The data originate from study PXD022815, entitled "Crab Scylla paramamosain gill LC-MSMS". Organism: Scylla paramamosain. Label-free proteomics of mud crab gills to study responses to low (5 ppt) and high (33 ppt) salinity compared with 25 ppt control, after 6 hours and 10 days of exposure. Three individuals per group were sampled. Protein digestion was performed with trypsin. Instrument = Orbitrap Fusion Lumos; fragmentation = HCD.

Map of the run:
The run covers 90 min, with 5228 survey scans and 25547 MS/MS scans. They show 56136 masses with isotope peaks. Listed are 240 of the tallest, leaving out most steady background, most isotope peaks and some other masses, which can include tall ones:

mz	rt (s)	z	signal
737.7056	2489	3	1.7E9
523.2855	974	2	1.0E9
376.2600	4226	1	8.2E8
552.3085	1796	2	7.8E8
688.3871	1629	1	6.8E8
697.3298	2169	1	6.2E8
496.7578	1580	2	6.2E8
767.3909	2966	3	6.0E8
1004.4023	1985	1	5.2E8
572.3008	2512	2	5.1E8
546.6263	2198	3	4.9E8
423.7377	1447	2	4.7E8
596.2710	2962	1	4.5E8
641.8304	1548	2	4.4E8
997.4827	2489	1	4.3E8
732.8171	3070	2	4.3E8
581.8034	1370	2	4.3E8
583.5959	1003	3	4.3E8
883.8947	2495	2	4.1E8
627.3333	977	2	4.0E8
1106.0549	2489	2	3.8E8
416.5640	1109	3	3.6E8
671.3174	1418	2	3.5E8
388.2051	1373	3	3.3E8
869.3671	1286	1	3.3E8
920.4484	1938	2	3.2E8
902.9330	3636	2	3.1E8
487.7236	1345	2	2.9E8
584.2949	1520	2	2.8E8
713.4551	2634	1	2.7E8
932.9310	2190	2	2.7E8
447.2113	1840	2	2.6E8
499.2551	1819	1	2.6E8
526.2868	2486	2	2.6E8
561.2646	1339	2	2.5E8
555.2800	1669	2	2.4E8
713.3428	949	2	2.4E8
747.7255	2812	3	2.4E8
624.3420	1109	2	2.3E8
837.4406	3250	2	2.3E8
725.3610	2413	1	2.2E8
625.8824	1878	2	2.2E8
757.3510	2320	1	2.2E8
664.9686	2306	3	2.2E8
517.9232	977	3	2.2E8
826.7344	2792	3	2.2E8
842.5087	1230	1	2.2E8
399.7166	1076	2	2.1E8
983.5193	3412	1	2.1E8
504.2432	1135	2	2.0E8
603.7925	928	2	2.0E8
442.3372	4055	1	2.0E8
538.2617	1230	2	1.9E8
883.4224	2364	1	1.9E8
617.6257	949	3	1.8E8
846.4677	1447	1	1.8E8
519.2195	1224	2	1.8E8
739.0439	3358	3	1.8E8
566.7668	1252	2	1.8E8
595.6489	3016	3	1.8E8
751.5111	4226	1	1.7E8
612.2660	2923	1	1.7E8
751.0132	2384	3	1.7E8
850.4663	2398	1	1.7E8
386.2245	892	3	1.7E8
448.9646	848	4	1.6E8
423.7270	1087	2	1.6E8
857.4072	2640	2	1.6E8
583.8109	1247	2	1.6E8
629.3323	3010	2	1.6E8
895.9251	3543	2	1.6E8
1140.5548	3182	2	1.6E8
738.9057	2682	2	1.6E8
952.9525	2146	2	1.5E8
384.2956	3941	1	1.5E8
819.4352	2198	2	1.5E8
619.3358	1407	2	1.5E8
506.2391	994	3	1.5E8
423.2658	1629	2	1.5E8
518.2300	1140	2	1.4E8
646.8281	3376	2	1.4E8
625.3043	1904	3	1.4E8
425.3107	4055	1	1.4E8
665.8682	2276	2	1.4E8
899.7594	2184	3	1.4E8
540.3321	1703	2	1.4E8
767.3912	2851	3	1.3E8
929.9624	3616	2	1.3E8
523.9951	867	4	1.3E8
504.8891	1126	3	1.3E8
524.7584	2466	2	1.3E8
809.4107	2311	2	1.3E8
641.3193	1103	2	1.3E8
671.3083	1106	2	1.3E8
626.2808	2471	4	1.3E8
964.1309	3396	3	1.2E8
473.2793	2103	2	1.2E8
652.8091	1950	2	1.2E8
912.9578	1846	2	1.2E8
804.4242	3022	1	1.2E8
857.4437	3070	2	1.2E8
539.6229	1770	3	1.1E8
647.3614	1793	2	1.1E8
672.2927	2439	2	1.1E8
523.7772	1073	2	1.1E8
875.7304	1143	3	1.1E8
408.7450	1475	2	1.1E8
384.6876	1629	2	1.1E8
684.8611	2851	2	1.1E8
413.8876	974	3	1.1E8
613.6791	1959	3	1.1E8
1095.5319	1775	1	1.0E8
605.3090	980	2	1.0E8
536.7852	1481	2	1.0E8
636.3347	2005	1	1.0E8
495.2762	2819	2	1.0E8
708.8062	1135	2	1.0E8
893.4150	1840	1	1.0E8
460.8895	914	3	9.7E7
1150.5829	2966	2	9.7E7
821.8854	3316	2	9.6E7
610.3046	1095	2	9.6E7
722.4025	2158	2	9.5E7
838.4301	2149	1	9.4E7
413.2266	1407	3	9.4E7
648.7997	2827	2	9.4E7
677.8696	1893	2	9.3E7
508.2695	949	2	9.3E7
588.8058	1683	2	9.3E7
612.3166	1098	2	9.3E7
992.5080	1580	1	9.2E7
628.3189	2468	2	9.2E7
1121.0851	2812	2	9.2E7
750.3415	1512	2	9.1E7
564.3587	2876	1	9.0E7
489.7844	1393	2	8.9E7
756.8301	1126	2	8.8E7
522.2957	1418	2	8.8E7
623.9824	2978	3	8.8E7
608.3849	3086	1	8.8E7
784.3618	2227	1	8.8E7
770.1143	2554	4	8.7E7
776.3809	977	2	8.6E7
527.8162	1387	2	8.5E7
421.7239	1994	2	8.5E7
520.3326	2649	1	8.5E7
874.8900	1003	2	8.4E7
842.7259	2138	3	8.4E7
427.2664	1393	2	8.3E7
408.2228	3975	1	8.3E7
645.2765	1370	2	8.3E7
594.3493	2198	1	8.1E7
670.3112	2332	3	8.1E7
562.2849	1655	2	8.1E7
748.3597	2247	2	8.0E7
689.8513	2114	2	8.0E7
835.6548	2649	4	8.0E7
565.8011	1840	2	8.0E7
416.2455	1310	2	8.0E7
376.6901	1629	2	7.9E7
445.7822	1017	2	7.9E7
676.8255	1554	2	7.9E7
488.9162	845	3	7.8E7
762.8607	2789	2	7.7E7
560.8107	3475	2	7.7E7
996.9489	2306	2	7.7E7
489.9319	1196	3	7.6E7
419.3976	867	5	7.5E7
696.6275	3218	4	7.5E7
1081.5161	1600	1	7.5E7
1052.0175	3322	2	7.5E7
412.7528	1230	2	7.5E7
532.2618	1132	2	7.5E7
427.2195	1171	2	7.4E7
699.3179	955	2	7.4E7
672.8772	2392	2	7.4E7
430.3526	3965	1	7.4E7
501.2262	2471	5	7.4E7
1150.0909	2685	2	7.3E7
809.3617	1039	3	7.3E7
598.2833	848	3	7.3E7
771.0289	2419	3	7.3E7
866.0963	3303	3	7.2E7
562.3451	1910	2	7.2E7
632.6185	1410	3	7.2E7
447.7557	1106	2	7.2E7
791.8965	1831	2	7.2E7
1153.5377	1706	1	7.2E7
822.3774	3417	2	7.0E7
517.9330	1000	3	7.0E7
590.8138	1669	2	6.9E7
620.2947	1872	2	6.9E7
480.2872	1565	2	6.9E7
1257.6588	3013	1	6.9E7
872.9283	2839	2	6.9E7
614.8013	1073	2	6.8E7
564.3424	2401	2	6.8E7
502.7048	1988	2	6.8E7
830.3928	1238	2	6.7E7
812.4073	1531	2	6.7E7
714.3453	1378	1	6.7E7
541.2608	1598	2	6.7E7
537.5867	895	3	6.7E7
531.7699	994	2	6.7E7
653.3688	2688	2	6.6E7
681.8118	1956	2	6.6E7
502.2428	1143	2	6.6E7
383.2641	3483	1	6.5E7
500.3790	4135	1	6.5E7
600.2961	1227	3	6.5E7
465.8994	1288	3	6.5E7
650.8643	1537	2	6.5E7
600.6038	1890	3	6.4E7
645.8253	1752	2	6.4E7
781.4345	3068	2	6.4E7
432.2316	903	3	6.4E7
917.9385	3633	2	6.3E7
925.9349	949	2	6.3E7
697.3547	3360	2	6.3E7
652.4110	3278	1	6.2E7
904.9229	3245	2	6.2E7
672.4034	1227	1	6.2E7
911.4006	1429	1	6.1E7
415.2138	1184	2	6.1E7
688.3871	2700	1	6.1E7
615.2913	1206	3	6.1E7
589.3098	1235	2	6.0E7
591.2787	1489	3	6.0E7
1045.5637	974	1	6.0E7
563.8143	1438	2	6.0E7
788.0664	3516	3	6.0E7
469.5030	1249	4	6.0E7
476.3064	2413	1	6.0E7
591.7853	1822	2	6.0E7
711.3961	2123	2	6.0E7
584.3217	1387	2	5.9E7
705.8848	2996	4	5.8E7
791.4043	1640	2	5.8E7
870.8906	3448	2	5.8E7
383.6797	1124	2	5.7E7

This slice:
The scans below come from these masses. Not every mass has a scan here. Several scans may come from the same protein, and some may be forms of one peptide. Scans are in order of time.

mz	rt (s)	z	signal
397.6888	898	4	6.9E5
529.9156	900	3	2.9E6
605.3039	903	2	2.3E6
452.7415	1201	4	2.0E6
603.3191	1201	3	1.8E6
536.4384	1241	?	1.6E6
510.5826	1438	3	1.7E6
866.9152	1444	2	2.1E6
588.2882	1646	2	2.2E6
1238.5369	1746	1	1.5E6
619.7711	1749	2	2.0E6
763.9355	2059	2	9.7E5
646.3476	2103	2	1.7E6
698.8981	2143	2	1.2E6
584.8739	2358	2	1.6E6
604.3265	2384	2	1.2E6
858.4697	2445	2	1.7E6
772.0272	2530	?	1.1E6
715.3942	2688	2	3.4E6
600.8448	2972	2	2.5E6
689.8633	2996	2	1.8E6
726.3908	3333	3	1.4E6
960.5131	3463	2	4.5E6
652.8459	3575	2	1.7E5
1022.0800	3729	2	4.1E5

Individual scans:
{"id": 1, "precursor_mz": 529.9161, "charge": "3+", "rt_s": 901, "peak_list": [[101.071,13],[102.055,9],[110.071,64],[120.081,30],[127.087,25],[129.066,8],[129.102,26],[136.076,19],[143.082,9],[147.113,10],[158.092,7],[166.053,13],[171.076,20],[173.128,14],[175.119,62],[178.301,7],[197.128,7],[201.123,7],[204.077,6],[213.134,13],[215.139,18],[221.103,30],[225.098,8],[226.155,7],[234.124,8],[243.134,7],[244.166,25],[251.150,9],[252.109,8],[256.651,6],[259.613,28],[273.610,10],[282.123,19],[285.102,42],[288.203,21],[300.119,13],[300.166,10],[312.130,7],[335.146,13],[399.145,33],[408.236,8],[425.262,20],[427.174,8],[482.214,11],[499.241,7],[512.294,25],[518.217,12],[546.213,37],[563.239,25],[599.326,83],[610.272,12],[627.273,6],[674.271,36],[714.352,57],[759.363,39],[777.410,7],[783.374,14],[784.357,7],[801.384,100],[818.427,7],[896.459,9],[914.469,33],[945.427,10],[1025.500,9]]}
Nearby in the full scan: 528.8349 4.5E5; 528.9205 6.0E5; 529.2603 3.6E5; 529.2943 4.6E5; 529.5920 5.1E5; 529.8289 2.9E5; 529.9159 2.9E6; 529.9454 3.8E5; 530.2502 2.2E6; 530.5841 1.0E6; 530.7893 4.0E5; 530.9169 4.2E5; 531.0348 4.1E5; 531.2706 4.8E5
Peak labels: 801.384 y7+, 599.326 y5+, 110.071 imm H, 175.119 y1+, 714.352 y6+, 285.102 b2+, 546.213 b4+, 674.271 b5+, 914.469 y8+, 399.145 b3+, 120.081 imm F, 221.103 b2-CH4SO+, 512.294 y4+, 288.203 y2+, 425.262 y3+, 783.374 y7-H2O+, 173.128 int(LS-CO), 101.071 imm Q, 335.146 b3-CH4SO+, 213.134 y3++, 518.217 a4+, 610.272 b5-CH4SO+, 482.214 b4-CH4SO+, 273.610 b4++, 300.166 y5++, 1025.500 y9-NH3+, 896.459 y8-H2O+, 251.150 int(HL), 225.098 int(SH), 408.236 y3-NH3+, 252.109 int(HN), 201.123 int(LS), 784.357 y7-NH3+, 312.130 int(SSH), 158.092 y1-NH3+, 256.651 y4++
Hits:
1) M(+15.99)HNFQLSDSSHLR - very strong
Source protein: RRM domain-containing protein (O3P69_020050, A0AAW0TKU6)

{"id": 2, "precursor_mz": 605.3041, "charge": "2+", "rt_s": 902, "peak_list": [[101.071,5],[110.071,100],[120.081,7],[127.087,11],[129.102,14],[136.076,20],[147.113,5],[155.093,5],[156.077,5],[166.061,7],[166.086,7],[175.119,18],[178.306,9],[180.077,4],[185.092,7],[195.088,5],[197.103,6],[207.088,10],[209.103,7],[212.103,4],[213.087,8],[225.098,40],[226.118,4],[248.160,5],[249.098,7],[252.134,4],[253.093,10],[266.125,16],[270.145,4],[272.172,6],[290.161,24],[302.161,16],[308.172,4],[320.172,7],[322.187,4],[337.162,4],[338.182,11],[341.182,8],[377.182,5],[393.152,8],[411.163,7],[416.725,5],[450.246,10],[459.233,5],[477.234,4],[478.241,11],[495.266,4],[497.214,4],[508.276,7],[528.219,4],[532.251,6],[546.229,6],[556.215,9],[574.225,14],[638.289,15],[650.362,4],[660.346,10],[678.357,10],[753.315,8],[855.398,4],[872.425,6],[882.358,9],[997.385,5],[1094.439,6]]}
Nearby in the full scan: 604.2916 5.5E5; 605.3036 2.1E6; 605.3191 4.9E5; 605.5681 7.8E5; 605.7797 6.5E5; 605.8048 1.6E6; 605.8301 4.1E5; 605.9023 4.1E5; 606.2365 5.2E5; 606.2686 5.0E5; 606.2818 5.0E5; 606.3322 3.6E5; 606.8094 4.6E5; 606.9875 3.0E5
Peak labels: 110.071 imm H, 225.098 b2+, 478.241 int(PTAAH), 338.182 b3+, 207.088 b2-H2O+, 678.357 b7+, 660.346 b7-H2O+, 341.182 int(PTAA), 120.081 imm F, 166.086 y1+, 320.172 b3-H2O+, 872.425 y8+, 197.103 a2+, 532.251 y4+, 101.071 imm Q, 377.182 y3-H2O+, 650.362 a7+, 337.162 int(AHQ), 855.398 y8-NH3+, 252.134 int(PTA-H2O), 270.145 int(PTA)
Hits:
1) HSIPTAAHQTF - weak
Source protein: Trifunctional purine biosynthetic protein adenosine-3 (O3P69_005639, A0AAW0U7W9), if the peptide is right

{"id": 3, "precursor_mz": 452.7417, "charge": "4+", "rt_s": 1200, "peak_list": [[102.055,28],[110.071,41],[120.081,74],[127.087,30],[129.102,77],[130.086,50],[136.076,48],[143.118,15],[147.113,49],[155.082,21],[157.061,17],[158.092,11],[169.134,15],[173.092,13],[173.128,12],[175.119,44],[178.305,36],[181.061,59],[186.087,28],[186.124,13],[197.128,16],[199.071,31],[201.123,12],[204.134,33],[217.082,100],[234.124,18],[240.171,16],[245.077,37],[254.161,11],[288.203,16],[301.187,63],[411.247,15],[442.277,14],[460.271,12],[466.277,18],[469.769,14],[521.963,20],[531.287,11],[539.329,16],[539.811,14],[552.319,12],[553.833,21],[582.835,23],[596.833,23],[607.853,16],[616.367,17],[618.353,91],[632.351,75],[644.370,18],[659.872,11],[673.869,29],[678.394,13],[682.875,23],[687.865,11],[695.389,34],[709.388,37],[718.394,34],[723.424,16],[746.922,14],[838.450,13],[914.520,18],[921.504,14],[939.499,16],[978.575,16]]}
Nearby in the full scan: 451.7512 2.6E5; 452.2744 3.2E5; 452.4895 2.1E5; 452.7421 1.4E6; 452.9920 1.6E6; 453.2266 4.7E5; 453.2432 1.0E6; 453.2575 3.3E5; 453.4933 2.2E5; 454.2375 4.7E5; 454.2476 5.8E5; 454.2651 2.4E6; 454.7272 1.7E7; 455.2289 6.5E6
Peak labels: 217.082 a2+, 129.102 y1-H2O+, 120.081 imm F, 301.187 y3+, 130.086 y1-NH3+, 147.113 y1+, 245.077 b2+, 204.134 y2+, 102.055 imm E, 521.963 y14+++, 616.367 y11++, 978.575 y9+, 607.853 y11-NH3++, 411.247 y11+++, 746.922 y13++, 678.394 int(PVRPVE), 838.450 y15-NH3++, 186.124 y2-H2O+, 460.271 y12+++
Hits:
1) DEANFPRPVRPVEPGK - very strong
Source protein: ATP synthase subunit b (O3P69_016111, A0AAW0TA60)

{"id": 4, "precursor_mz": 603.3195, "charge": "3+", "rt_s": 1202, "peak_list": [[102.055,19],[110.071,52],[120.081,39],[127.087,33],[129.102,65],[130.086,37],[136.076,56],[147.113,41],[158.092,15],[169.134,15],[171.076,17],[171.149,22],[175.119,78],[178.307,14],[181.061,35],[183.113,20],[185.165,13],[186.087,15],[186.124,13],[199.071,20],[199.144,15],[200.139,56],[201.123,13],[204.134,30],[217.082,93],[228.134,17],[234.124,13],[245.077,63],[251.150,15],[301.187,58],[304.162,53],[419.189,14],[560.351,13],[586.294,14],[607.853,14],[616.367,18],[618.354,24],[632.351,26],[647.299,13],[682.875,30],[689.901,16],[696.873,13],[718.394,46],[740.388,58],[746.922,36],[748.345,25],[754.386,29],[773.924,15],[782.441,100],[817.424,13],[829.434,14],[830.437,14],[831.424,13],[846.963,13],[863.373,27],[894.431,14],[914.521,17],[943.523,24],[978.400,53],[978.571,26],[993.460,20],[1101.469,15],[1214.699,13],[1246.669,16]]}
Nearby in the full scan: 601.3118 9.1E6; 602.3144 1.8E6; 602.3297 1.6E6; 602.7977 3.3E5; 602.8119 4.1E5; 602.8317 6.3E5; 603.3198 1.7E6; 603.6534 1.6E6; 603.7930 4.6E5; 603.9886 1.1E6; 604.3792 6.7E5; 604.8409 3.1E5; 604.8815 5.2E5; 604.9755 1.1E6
The same neutral mass as scan 3, at another charge and at about the same time. The peaks in common include that scan's b2+, y1+, y2+, y3+, y9+, y11++ and y13++.
Peak labels: 217.082 a2+, 129.102 y1-H2O+, 245.077 b2+, 301.187 y3+, 147.113 y1+, 120.081 imm F, 130.086 y1-NH3+, 746.922 y13++, 204.134 y2+, 754.386 b13++, 978.571 y9+, 102.055 imm E, 616.367 y11++, 689.901 y12++, 773.924 y14-NH3++, 607.853 y11-NH3++, 186.124 y2-H2O+, 1214.699 y11-NH3+, 846.963 y15++, 831.424 b15++
Hits:
1) DEANFPRPVRPVEPGK - very strong
Source protein: ATP synthase subunit b (O3P69_016111, A0AAW0TA60)

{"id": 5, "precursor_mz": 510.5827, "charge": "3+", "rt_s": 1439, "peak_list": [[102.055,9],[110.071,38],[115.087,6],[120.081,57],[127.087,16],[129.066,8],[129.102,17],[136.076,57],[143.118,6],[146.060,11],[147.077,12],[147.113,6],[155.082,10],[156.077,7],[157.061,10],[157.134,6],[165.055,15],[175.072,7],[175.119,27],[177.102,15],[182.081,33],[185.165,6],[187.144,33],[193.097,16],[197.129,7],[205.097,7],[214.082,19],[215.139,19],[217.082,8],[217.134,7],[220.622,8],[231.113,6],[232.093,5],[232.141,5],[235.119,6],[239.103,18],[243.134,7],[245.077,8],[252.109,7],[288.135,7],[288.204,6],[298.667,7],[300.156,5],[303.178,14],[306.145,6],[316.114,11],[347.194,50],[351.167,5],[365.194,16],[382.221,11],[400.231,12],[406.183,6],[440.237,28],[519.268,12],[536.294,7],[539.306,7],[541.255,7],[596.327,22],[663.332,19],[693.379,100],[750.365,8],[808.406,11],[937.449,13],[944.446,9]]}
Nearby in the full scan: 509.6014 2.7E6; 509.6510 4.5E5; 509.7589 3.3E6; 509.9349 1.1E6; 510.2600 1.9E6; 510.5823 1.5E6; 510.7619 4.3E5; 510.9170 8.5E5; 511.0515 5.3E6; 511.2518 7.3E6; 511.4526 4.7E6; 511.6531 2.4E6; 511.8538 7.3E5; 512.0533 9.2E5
Peak labels: 693.379 y7+, 120.081 imm F, 347.194 y7++, 110.071 imm H, 187.144 int(TL-CO), 440.237 y4+, 175.119 y1+, 596.327 y6+, 214.082 b3-H2O+, 215.139 int(TL), 127.087 int(PG-CO), 365.194 int(GVHA), 177.102 int(GF-CO), 303.178 y3+, 937.449 y9+, 147.077 a2+, 519.268 int(PGVHAG), 808.406 y8+, 155.082 int(PG), 157.061 b2-H2O+, 102.055 imm E, 245.077 int(ED), 129.066 int(AG), 220.622 y4++, 217.082 int(ED-CO), 197.129 int(TL-H2O), 243.134 int(LE), 205.097 int(GF), 175.072 b2+, 288.135 int(GFT-H2O), 298.667 y6++, 539.306 y5+, 306.145 int(GFT), 232.093 b3+, 232.141 y2+
Hits:
1) SSGFTLEDPGVHAGR - very strong
Source protein: Heat shock protein 83 (HSP90, H8Y0Y8)

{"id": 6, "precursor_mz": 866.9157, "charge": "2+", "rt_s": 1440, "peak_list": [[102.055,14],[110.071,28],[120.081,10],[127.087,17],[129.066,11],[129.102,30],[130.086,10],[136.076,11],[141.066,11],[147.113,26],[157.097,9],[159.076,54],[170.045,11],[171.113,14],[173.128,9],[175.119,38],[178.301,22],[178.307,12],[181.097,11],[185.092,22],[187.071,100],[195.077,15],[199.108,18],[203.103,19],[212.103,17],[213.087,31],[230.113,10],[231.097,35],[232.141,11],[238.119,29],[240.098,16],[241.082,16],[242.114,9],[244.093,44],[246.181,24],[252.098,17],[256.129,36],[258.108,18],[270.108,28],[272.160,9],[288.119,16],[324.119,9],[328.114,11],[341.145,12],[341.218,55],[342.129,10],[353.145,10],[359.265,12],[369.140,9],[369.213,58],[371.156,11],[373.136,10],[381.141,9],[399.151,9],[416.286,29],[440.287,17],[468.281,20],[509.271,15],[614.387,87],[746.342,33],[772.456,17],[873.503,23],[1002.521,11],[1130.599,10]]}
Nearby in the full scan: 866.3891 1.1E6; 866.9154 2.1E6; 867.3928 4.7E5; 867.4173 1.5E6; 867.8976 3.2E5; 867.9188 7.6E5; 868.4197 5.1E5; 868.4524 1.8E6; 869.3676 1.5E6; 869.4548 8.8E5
Peak labels: 187.071 b2+, 614.387 y6+, 369.213 int(PTGL), 159.076 a2+, 244.093 b3+, 256.129 int(GTP), 129.102 y1-H2O+, 416.286 y4+, 238.119 int(GTP-H2O), 270.108 int(GET-H2O), 147.113 y1+, 246.181 y2+, 873.503 y9+, 468.281 int(PTGLV), 258.108 int(AGE), 772.456 y8+, 288.119 int(GET), 240.098 int(AGE-H2O), 102.055 imm E, 359.265 y3+, 130.086 y1-NH3+, 373.136 b4+, 1130.599 y11+, 272.160 int(TGL)
Hits:
1) DAGETEEQTGTPTGLVK - very strong
Source protein: RRM domain-containing protein (O3P69_020050, A0AAW0TKU6)

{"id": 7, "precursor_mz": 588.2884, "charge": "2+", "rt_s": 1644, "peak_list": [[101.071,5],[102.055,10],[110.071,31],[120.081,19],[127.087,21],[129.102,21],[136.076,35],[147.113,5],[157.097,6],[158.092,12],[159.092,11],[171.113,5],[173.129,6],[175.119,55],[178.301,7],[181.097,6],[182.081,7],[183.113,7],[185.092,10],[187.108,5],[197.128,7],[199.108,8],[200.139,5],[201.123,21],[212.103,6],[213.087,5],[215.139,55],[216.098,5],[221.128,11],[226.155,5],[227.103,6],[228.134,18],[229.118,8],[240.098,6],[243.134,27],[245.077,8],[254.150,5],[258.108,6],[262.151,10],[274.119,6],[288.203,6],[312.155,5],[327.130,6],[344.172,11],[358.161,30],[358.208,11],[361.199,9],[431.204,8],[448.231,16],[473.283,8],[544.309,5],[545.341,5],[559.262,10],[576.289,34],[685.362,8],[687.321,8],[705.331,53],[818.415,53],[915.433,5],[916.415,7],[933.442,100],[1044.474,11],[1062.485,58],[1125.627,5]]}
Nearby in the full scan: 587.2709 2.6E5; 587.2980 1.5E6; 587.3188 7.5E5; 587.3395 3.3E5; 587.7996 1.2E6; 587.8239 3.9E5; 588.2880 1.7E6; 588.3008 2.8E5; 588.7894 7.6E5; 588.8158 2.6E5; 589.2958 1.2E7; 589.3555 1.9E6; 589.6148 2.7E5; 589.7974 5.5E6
Peak labels: 933.442 y7+, 1062.485 y8+, 175.119 y1+, 215.139 a2+, 705.331 y5+, 818.415 y6+, 576.289 y4+, 358.161 b3+, 243.134 b2+, 201.123 int(DI-CO), 448.231 y3+, 158.092 y1-NH3+, 1044.474 y8-H2O+, 159.092 imm W, 344.172 y2-NH3+, 559.262 y4-NH3+, 102.055 imm E, 361.199 y2+, 245.077 int(ED), 687.321 y5-H2O+, 431.204 y3-NH3+, 229.118 int(DI), 916.415 y7-NH3+, 274.119 int(SW), 240.098 int(EQ-H2O), 258.108 int(EQ), 216.098 int(QS), 915.433 y7-H2O+, 101.071 imm Q
Hits:
1) IEDIEQSWR - very strong
Source protein: ATP synthase subunit b (O3P69_016111, A0AAW0TA60)

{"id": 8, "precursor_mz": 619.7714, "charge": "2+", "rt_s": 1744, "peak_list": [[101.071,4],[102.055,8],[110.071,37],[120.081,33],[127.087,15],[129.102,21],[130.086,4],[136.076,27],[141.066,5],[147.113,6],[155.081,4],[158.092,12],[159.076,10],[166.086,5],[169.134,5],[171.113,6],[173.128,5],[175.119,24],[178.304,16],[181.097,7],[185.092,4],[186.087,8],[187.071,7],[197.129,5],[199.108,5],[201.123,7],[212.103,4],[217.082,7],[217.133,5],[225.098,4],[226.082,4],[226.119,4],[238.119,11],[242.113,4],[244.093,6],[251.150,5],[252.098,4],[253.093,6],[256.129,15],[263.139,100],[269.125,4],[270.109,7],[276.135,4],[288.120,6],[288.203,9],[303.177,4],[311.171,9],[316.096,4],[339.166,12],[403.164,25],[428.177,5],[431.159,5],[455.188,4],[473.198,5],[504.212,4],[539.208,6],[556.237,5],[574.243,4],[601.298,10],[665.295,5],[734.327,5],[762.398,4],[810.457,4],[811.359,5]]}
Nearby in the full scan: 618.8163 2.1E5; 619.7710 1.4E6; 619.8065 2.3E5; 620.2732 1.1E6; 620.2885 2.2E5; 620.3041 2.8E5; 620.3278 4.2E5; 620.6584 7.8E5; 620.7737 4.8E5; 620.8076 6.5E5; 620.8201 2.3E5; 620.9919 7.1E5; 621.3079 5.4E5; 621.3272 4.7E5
Peak labels: 263.139 y2+, 120.081 imm F, 403.164 int(PTGM(+15.99)), 256.129 int(PTG), 238.119 int(PTG-H2O), 159.076 b2+, 601.298 y6-CH4SO+, 102.055 imm E, 270.109 b3-H2O+, 288.120 b3+, 473.198 b5+, 556.237 b6-H2O+, 141.066 b2-H2O+, 665.295 y6+, 811.359 b9-H2O+, 166.086 y1+, 574.243 b6+, 455.188 b5-H2O+
Hits:
1) TGENATPTGM(+15.99)PF - very strong
Source protein: RRM domain-containing protein (O3P69_020050, A0AAW0TKU6)

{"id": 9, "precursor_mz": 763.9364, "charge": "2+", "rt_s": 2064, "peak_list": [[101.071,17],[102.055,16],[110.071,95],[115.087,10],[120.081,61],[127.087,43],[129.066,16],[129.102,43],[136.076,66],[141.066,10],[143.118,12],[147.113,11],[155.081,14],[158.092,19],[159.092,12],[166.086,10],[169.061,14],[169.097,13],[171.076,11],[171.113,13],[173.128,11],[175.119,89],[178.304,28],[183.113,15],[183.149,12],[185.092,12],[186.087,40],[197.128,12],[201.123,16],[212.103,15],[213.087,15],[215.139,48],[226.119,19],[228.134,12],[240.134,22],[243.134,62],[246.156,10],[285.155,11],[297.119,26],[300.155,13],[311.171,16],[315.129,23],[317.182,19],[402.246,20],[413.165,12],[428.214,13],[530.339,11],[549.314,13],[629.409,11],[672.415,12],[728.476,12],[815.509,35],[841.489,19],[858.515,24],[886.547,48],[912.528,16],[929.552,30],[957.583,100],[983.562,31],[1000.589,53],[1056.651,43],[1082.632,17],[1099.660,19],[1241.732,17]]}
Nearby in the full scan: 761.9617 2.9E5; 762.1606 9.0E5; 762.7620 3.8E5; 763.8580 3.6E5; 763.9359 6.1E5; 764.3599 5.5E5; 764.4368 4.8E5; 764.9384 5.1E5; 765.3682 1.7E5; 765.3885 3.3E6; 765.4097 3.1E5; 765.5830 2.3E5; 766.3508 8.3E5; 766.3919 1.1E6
Peak labels: no ion series assigned
Hits: unassigned

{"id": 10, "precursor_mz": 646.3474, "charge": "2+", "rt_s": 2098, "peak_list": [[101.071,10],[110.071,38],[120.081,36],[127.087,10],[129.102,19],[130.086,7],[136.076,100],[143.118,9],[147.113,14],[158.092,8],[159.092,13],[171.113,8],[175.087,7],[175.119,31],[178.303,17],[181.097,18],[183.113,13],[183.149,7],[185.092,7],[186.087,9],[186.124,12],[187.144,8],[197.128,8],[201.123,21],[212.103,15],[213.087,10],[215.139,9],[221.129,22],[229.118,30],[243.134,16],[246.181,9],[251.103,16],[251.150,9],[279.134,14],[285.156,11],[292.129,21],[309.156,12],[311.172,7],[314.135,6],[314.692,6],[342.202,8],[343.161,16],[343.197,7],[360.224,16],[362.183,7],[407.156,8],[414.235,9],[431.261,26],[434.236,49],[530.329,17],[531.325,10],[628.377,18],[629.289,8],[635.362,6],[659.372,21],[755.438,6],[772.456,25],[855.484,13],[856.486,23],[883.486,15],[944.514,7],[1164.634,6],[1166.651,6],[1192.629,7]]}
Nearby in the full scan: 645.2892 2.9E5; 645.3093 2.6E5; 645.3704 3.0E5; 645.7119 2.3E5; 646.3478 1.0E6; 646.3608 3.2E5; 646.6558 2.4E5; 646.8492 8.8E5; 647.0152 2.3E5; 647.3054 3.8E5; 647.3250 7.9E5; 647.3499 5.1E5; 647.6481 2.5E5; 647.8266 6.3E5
Peak labels: 136.076 imm Y, 229.118 b2+, 431.261 y4+, 772.456 y7+, 659.372 y6+, 201.123 a2+, 129.102 y1-H2O+, 530.329 y5+, 360.224 y3+, 883.486 y8-NH3+, 147.113 y1+, 285.156 int(VAN), 101.071 imm Q, 414.235 y4-NH3+, 246.181 y2+, 342.202 int(LEV), 407.156 int(DYQ), 343.197 y3-NH3+, 130.086 y1-NH3+
Hits:
1) LDYQLEVANVK - very strong
Source protein: ATP synthase subunit b (O3P69_016111, A0AAW0TA60)

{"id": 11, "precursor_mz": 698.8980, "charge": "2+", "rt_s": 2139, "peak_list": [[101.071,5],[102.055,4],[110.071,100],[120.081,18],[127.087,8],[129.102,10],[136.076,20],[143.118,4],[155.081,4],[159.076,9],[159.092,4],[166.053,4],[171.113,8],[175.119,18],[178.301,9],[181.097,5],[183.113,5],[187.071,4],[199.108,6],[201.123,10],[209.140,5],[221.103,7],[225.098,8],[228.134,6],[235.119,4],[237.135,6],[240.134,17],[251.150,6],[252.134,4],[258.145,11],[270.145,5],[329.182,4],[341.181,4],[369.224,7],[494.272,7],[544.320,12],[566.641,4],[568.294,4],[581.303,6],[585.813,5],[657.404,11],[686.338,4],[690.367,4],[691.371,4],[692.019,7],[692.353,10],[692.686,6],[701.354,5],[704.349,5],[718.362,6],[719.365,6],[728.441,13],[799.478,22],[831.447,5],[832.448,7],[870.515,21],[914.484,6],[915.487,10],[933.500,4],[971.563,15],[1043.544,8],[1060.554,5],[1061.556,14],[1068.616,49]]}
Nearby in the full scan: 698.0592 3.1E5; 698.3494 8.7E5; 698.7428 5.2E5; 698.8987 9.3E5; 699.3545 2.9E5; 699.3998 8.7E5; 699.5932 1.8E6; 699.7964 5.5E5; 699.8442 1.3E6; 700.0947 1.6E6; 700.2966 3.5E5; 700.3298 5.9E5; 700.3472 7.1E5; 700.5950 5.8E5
Peak labels: 1068.616 y12+, 799.478 y9+, 870.515 y10+, 175.119 y1+, 240.134 int(GVT-H2O), 971.563 y11+, 728.441 y8+, 544.320 y6+, 657.404 y7+, 258.145 int(GVT), 228.134 b3+, 270.145 int(PTA), 101.071 a2+, 341.181 int(PTAA), 252.134 int(PTA-H2O), 329.182 b4+
Hits:
1) AGVTPTAAALGAAGIR - very strong
Source protein: RRM domain-containing protein (O3P69_020050, A0AAW0TKU6)

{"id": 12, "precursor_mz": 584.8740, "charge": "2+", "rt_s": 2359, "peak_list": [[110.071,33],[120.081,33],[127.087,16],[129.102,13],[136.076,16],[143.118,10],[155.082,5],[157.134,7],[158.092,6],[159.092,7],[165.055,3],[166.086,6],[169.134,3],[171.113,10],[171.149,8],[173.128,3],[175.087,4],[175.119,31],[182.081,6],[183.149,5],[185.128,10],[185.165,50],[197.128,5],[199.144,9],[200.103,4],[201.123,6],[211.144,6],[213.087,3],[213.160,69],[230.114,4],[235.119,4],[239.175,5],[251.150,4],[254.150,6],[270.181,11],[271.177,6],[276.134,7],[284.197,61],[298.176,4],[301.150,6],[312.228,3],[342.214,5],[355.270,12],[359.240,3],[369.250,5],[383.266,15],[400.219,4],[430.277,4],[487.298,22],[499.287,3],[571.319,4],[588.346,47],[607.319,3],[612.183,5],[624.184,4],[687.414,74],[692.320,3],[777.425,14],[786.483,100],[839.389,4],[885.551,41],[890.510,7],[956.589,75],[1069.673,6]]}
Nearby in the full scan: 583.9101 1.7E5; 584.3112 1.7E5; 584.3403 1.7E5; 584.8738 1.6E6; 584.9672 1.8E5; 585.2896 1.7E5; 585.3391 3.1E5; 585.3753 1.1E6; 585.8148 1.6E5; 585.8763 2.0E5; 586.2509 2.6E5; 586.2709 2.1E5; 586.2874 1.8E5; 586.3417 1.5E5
Peak labels: 786.483 y8+, 956.589 y10+, 687.414 y7+, 213.160 b2+, 284.197 b3+, 185.165 a2+, 588.346 y6+, 885.551 y9+, 175.119 y1+, 487.298 y5+, 383.266 b4+, 355.270 a4+, 270.181 int(AVV), 143.118 int(AV-CO), 171.113 int(AV), 185.128 int(LA), 199.144 int(VV), 171.149 int(VV-CO), 157.134 int(LA-CO), 158.092 y1-NH3+, 201.123 int(VT), 1069.673 y11+, 271.177 y2-NH3+, 301.150 int(TGAA), 342.214 y3-NH3+, 369.250 int(AVVV), 430.277 y4+, 571.319 y6-NH3+, 230.114 int(TGA), 200.103 int(GAA), 173.128 int(VT-CO), 359.240 y3+
Hits:
1) VLAVVVTGAALR - very strong
Source protein: Trifunctional purine biosynthetic protein adenosine-3 (O3P69_005639, A0AAW0U7W9)

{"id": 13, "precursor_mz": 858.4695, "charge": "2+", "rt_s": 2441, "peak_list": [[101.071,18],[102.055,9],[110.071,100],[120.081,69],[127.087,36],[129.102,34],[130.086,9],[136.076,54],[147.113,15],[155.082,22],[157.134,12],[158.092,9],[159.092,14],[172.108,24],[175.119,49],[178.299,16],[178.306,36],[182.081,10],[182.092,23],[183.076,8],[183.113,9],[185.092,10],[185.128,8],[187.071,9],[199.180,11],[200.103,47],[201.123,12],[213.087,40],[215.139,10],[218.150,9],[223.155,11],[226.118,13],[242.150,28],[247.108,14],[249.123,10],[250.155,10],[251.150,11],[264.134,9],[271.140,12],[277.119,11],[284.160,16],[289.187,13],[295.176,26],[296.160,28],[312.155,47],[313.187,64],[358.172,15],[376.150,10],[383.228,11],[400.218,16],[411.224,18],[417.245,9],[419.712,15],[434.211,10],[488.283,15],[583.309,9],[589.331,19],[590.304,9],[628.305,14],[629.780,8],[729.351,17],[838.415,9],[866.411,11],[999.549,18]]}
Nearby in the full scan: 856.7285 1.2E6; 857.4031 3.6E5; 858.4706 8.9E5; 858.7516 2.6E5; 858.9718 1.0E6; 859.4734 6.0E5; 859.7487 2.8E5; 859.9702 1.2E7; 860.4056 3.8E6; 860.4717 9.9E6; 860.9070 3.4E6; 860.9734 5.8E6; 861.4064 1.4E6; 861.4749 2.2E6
Peak labels: 313.187 b3+, 136.076 imm Y, 312.155 int(PDV), 200.103 b2+, 129.102 y1-H2O+, 296.160 b3-NH3+, 295.176 b3-H2O+, 172.108 a2+, 182.092 b2-H2O+, 589.331 y6+, 411.224 int(PDVV), 999.549 y10+, 101.071 a1+, 400.218 y4-NH3+, 488.283 y5+, 147.113 y1+, 289.187 y3+, 271.140 int(AQA), 201.123 y2-NH3+, 376.150 int(YPD), 583.309 int(PDVVTA), 218.150 y2+, 417.245 y4+, 130.086 y1-NH3+, 183.076 b2-NH3+
Hits:
1) QALIQYPDVVTAQAAK - very strong
Source protein: RRM domain-containing protein (O3P69_020050, A0AAW0TKU6)

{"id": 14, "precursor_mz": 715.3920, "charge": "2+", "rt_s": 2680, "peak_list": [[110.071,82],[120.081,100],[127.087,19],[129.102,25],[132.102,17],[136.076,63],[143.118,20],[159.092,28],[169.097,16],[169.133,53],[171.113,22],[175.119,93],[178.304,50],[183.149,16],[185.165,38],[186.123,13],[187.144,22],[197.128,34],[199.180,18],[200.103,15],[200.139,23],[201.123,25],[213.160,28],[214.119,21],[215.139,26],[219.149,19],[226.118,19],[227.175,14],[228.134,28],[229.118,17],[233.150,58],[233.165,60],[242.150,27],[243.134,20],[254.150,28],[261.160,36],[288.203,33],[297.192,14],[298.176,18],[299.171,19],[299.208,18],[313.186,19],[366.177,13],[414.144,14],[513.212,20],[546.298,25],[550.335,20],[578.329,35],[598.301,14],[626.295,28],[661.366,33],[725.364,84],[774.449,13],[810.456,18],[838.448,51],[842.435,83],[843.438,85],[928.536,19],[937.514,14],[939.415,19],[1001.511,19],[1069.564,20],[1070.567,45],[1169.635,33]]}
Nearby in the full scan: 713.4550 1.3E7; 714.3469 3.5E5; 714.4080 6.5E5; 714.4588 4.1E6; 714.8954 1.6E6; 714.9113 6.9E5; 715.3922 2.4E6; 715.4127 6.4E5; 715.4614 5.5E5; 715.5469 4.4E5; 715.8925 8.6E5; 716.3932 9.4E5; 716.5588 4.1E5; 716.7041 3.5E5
Peak labels: 725.364 b6+, 110.071 imm H, 136.076 imm Y, 233.150 y2+, 838.448 b7+, 185.165 a2+, 578.329 b5+, 661.366 b6-CH4SO+, 213.160 b2+, 215.139 y2-H2O+, 513.212 int(VEHM(+15.99)), 550.335 a5+, 1001.511 b8+, 298.176 int(PVT), 810.456 a7+, 132.102 y1+, 414.144 int(EHM(+15.99)), 937.514 b8-CH4SO+, 366.177 int(VEH), 774.449 b7-CH4SO+
Hits:
1) VIVEHM(+15.99)IYPVTL - very strong
Source protein: RRM domain-containing protein (O3P69_020050, A0AAW0TKU6)

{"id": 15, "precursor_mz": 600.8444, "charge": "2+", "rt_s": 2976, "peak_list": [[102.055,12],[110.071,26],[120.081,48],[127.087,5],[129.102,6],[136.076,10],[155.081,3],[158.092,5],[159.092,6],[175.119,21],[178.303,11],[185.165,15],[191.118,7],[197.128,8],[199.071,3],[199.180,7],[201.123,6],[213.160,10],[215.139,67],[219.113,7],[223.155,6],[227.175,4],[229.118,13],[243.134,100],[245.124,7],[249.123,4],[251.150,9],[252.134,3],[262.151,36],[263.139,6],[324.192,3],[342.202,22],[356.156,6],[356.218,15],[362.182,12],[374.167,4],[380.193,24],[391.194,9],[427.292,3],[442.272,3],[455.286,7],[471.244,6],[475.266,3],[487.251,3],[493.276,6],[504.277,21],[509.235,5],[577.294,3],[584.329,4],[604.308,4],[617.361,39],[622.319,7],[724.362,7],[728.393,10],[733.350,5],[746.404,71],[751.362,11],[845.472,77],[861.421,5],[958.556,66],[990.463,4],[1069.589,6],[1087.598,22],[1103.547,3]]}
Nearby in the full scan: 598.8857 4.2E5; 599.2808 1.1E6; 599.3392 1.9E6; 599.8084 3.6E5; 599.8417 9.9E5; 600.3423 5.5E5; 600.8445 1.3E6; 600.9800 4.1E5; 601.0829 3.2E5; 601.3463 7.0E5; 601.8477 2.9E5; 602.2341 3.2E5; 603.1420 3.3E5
Peak labels: 243.134 b2+, 845.472 y7+, 746.404 y6+, 215.139 a2+, 958.556 y8+, 617.361 y5+, 262.151 y2+, 342.202 int(EIV), 1087.598 y9+, 504.277 y4+, 175.119 y1+, 356.218 b3+, 185.165 int(IV-CO), 229.118 int(VE), 102.055 imm E, 213.160 int(IV), 728.393 y6-H2O+, 391.194 y3+, 455.286 b4+, 199.180 int(II-CO), 245.124 y2-NH3+, 471.244 int(EIVE), 201.123 int(VE-CO), 1069.589 y9-H2O+, 158.092 y1-NH3+, 227.175 int(II), 584.329 b5+, 374.167 y3-NH3+, 487.251 y4-NH3+, 427.292 a4+, 324.192 int(EIV-H2O)
Hits:
1) IEIVEIIESR - very strong
Source protein: Uncharacterized protein (O3P69_020169, A0AAW0TK34)

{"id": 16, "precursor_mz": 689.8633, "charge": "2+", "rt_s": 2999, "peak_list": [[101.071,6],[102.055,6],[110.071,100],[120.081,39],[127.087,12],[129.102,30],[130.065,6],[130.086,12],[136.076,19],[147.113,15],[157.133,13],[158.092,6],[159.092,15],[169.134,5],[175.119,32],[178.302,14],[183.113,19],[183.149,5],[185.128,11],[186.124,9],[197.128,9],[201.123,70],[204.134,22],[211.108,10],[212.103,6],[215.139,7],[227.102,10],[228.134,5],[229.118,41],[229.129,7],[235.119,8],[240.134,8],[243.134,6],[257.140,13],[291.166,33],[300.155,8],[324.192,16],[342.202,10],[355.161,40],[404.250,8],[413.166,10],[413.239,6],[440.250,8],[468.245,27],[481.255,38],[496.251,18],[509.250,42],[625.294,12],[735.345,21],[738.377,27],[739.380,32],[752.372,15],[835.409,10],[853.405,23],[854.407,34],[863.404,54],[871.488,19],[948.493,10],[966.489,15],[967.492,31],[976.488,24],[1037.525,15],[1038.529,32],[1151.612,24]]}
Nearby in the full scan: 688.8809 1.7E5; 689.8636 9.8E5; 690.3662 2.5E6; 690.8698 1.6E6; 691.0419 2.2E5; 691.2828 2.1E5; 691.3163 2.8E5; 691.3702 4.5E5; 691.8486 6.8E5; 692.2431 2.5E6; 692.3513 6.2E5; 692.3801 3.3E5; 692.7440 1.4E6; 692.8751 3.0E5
Peak labels: 201.123 a2+, 229.118 b2+, 175.119 y1+, 738.377 y6+, 853.405 y7+, 136.076 imm Y, 496.251 y4+, 324.192 b3-H2O+, 1037.525 y9+, 966.489 y8+, 625.294 y5+, 211.108 b2-H2O+, 342.202 b3+, 300.155 int(ALD), 229.129 y2-NH3+, 102.055 a1+, 158.092 y1-NH3+, 413.239 b4+
Hits:
1) EVLALDIESYAR - very strong
Source protein: Uncharacterized protein (O3P69_020169, A0AAW0TK34)

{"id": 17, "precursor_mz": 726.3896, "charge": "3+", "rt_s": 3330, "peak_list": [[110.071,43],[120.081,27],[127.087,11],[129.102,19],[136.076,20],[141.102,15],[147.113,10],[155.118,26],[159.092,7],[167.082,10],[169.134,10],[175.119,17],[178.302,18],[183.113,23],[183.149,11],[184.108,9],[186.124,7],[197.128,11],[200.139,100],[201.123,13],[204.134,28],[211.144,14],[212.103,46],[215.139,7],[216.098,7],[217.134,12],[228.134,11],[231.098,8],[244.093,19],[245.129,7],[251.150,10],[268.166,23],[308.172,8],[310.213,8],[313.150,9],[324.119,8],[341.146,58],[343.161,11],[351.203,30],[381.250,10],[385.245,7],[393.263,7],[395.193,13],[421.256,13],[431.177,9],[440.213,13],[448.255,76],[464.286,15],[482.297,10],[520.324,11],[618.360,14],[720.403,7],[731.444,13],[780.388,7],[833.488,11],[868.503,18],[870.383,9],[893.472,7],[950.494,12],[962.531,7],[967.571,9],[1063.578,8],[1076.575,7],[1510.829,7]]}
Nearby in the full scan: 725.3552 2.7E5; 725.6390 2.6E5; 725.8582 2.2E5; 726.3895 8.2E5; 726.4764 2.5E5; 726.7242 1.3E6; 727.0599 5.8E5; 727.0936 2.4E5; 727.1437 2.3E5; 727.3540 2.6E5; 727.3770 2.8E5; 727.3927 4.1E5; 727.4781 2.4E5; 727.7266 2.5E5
Peak labels: 200.139 a2+, 448.255 y4+, 341.146 int(PNE), 110.071 imm H, 351.203 y3+, 204.134 y2+, 120.081 imm F, 268.166 int(GIP), 129.102 y1-H2O+, 868.503 y8+, 618.360 y6+, 421.256 int(HLGI), 440.213 int(PNEV), 731.444 y7+, 228.134 b2+, 343.161 int(NEV), 381.250 int(LGIP), 147.113 y1+, 967.571 y9+, 431.177 int(TEAE), 308.172 int(HLG), 186.124 y2-H2O+, 1510.829 y14+
Hits:
1) NIPNEVTEAEIVHLGIPFGK - very strong
Source protein: RRM domain-containing protein (O3P69_020050, A0AAW0TKU6)

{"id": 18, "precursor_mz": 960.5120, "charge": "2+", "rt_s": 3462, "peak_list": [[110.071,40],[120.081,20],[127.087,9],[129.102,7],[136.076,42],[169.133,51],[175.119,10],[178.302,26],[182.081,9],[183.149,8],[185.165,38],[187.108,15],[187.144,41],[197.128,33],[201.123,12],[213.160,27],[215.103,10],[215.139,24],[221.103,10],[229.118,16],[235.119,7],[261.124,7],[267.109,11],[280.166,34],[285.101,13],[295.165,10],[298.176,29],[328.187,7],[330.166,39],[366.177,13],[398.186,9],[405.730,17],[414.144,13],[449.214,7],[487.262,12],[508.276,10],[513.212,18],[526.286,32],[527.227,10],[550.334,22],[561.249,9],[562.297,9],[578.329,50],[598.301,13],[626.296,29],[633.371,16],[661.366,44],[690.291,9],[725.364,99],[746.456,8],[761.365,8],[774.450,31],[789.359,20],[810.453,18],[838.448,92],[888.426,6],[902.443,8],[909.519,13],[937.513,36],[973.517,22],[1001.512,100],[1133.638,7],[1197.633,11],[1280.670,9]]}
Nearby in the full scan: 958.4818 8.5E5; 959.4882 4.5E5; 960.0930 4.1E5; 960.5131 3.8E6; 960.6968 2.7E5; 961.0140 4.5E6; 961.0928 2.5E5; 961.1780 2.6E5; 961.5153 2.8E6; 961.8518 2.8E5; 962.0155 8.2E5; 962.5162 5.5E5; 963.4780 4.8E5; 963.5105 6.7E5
Relative to scan 14, the neutral mass is about 490.24 Da heavier. The peaks in common include that scan's b2+, b5+, b6+, b7+ and b8+.
Peak labels: 1001.512 b8+, 725.364 b6+, 838.448 b7+, 578.329 b5+, 661.366 b6-CH4SO+, 136.076 imm Y, 110.071 imm H, 330.166 int(TLD), 185.165 a2+, 937.513 b8-CH4SO+, 280.166 int(PVT-H2O), 526.286 int(PVTLD), 774.450 b7-CH4SO+, 298.176 int(PVT), 213.160 b2+, 550.334 a5+, 973.517 a8+, 810.453 a7+, 513.212 int(VEHM(+15.99)), 414.144 int(EHM(+15.99)), 366.177 int(VEH), 1197.633 b10+, 295.165 y2+, 527.227 int(EHM(+15.99)I), 561.249 int(HM(+15.99)IY), 182.081 y1+, 398.186 int(HM(+15.99)I), 1280.670 b11-H2O+, 1133.638 b10-CH4SO+, 328.187 int(LDV)
Hits:
1) VIVEHM(+15.99)IYPVTLDVLY - very strong
Source protein: RRM domain-containing protein (O3P69_020050, A0AAW0TKU6)

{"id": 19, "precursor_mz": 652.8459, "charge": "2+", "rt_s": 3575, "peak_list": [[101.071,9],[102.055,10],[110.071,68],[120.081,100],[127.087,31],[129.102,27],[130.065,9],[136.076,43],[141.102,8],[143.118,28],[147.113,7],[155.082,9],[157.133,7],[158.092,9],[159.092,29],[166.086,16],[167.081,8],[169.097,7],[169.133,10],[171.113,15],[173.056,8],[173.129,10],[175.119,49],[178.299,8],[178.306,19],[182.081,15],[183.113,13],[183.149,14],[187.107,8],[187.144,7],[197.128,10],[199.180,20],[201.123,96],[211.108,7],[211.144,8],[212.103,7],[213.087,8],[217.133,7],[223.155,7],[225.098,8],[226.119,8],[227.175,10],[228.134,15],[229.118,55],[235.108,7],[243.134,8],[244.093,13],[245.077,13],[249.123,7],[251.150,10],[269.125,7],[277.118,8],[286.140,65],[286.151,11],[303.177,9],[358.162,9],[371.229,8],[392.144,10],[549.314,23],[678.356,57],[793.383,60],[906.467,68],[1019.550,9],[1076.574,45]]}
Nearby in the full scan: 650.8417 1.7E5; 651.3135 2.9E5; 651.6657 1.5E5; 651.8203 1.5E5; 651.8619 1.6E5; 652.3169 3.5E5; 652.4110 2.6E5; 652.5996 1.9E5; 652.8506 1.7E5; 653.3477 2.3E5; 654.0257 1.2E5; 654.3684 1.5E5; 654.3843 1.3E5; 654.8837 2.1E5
Peak labels: 120.081 imm F, 201.123 a2+, 906.467 y7+, 286.140 b3+, 793.383 y6+, 678.356 y5+, 229.118 b2+, 175.119 y1+, 1076.574 y9+, 143.118 int(LG-CO), 549.314 y4+, 199.180 int(LL-CO), 171.113 int(LG), 228.134 int(VQ), 245.077 int(DE), 286.151 y2-NH3+, 392.144 int(DEF), 227.175 int(LL), 102.055 imm E, 158.092 y1-NH3+, 358.162 int(LDE), 101.071 imm Q, 1019.550 y8+, 303.177 y2+, 277.118 int(EF), 211.108 b2-H2O+, 249.123 int(EF-CO)
Hits:
1) DLGLLDEFVQR - very strong
Source protein: GMP synthase (glutamine-hydrolyzing) (O3P69_019663, A0AAW0SYR3)

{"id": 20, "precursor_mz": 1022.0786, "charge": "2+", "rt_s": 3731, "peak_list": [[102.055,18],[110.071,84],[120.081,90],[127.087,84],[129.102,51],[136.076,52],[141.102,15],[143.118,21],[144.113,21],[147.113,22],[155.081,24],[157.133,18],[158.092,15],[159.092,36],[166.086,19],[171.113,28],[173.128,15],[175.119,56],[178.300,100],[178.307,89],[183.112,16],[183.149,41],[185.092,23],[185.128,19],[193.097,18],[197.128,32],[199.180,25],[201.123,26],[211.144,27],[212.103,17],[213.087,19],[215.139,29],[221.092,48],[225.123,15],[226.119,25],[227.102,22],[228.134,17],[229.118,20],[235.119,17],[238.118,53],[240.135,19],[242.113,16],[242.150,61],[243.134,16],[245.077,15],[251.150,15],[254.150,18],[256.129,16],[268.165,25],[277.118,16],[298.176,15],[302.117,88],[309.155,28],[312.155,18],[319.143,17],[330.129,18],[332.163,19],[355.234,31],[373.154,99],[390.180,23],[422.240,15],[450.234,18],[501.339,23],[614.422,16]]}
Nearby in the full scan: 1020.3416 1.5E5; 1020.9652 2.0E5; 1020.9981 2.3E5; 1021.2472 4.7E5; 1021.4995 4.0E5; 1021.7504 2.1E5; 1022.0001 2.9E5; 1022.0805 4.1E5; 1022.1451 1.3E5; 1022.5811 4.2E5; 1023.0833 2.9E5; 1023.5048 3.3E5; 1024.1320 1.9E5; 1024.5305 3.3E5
Peak labels: no ion series assigned
Hits: unknown

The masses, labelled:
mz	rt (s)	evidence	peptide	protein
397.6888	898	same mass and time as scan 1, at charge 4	M(+15.99)HNFQLSDSSHLR	RRM domain-containing protein (A0AAW0TKU6)
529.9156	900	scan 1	M(+15.99)HNFQLSDSSHLR	RRM domain-containing protein (A0AAW0TKU6)
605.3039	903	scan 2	HSIPTAAHQTF (uncertain)	Trifunctional purine biosynthetic protein adenosine-3 (A0AAW0U7W9), if the peptide is right
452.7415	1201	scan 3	DEANFPRPVRPVEPGK	ATP synthase subunit b (A0AAW0TA60)
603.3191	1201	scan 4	DEANFPRPVRPVEPGK	ATP synthase subunit b (A0AAW0TA60)
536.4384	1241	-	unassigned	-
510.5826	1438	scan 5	SSGFTLEDPGVHAGR	HSP90
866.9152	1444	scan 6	DAGETEEQTGTPTGLVK	RRM domain-containing protein (A0AAW0TKU6)
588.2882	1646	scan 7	IEDIEQSWR	ATP synthase subunit b (A0AAW0TA60)
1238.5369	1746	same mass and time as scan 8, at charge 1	TGENATPTGM(+15.99)PF	RRM domain-containing protein (A0AAW0TKU6)
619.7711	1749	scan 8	TGENATPTGM(+15.99)PF	RRM domain-containing protein (A0AAW0TKU6)
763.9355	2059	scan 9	unassigned	-
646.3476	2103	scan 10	LDYQLEVANVK	ATP synthase subunit b (A0AAW0TA60)
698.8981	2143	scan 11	AGVTPTAAALGAAGIR	RRM domain-containing protein (A0AAW0TKU6)
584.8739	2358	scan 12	VLAVVVTGAALR	Trifunctional purine biosynthetic protein adenosine-3 (A0AAW0U7W9)
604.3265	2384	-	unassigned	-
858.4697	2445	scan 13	QALIQYPDVVTAQAAK	RRM domain-containing protein (A0AAW0TKU6)
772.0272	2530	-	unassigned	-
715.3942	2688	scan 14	VIVEHM(+15.99)IYPVTL	RRM domain-containing protein (A0AAW0TKU6)
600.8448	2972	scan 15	IEIVEIIESR	Uncharacterized protein (A0AAW0TK34)
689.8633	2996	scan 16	EVLALDIESYAR	Uncharacterized protein (A0AAW0TK34)
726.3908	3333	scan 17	NIPNEVTEAEIVHLGIPFGK	RRM domain-containing protein (A0AAW0TKU6)
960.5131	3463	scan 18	VIVEHM(+15.99)IYPVTLDVLY	RRM domain-containing protein (A0AAW0TKU6)
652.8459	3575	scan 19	DLGLLDEFVQR	GMP synthase (glutamine-hydrolyzing) (A0AAW0SYR3)
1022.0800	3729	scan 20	unassigned	-

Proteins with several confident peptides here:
- Scans 1, 6, 8, 11, 13, 14, 17 and 18: 8 peptides of RRM domain-containing protein (O3P69_020050, A0AAW0TKU6). These scans cover residues 172-191, 282-297, 319-334, 405-416, 422-437, 608-624 and 650-662 of its 670 residues.
- Scans 3, 4, 7 and 10: 3 peptides of ATP synthase subunit b (O3P69_016111, A0AAW0TA60). These scans cover residues 130-145, 220-228 and 289-299 of its 342 residues.
- Scans 15 and 16: 2 peptides of Uncharacterized protein (O3P69_020169, A0AAW0TK34). These scans cover residues 77-98 of its 319 residues.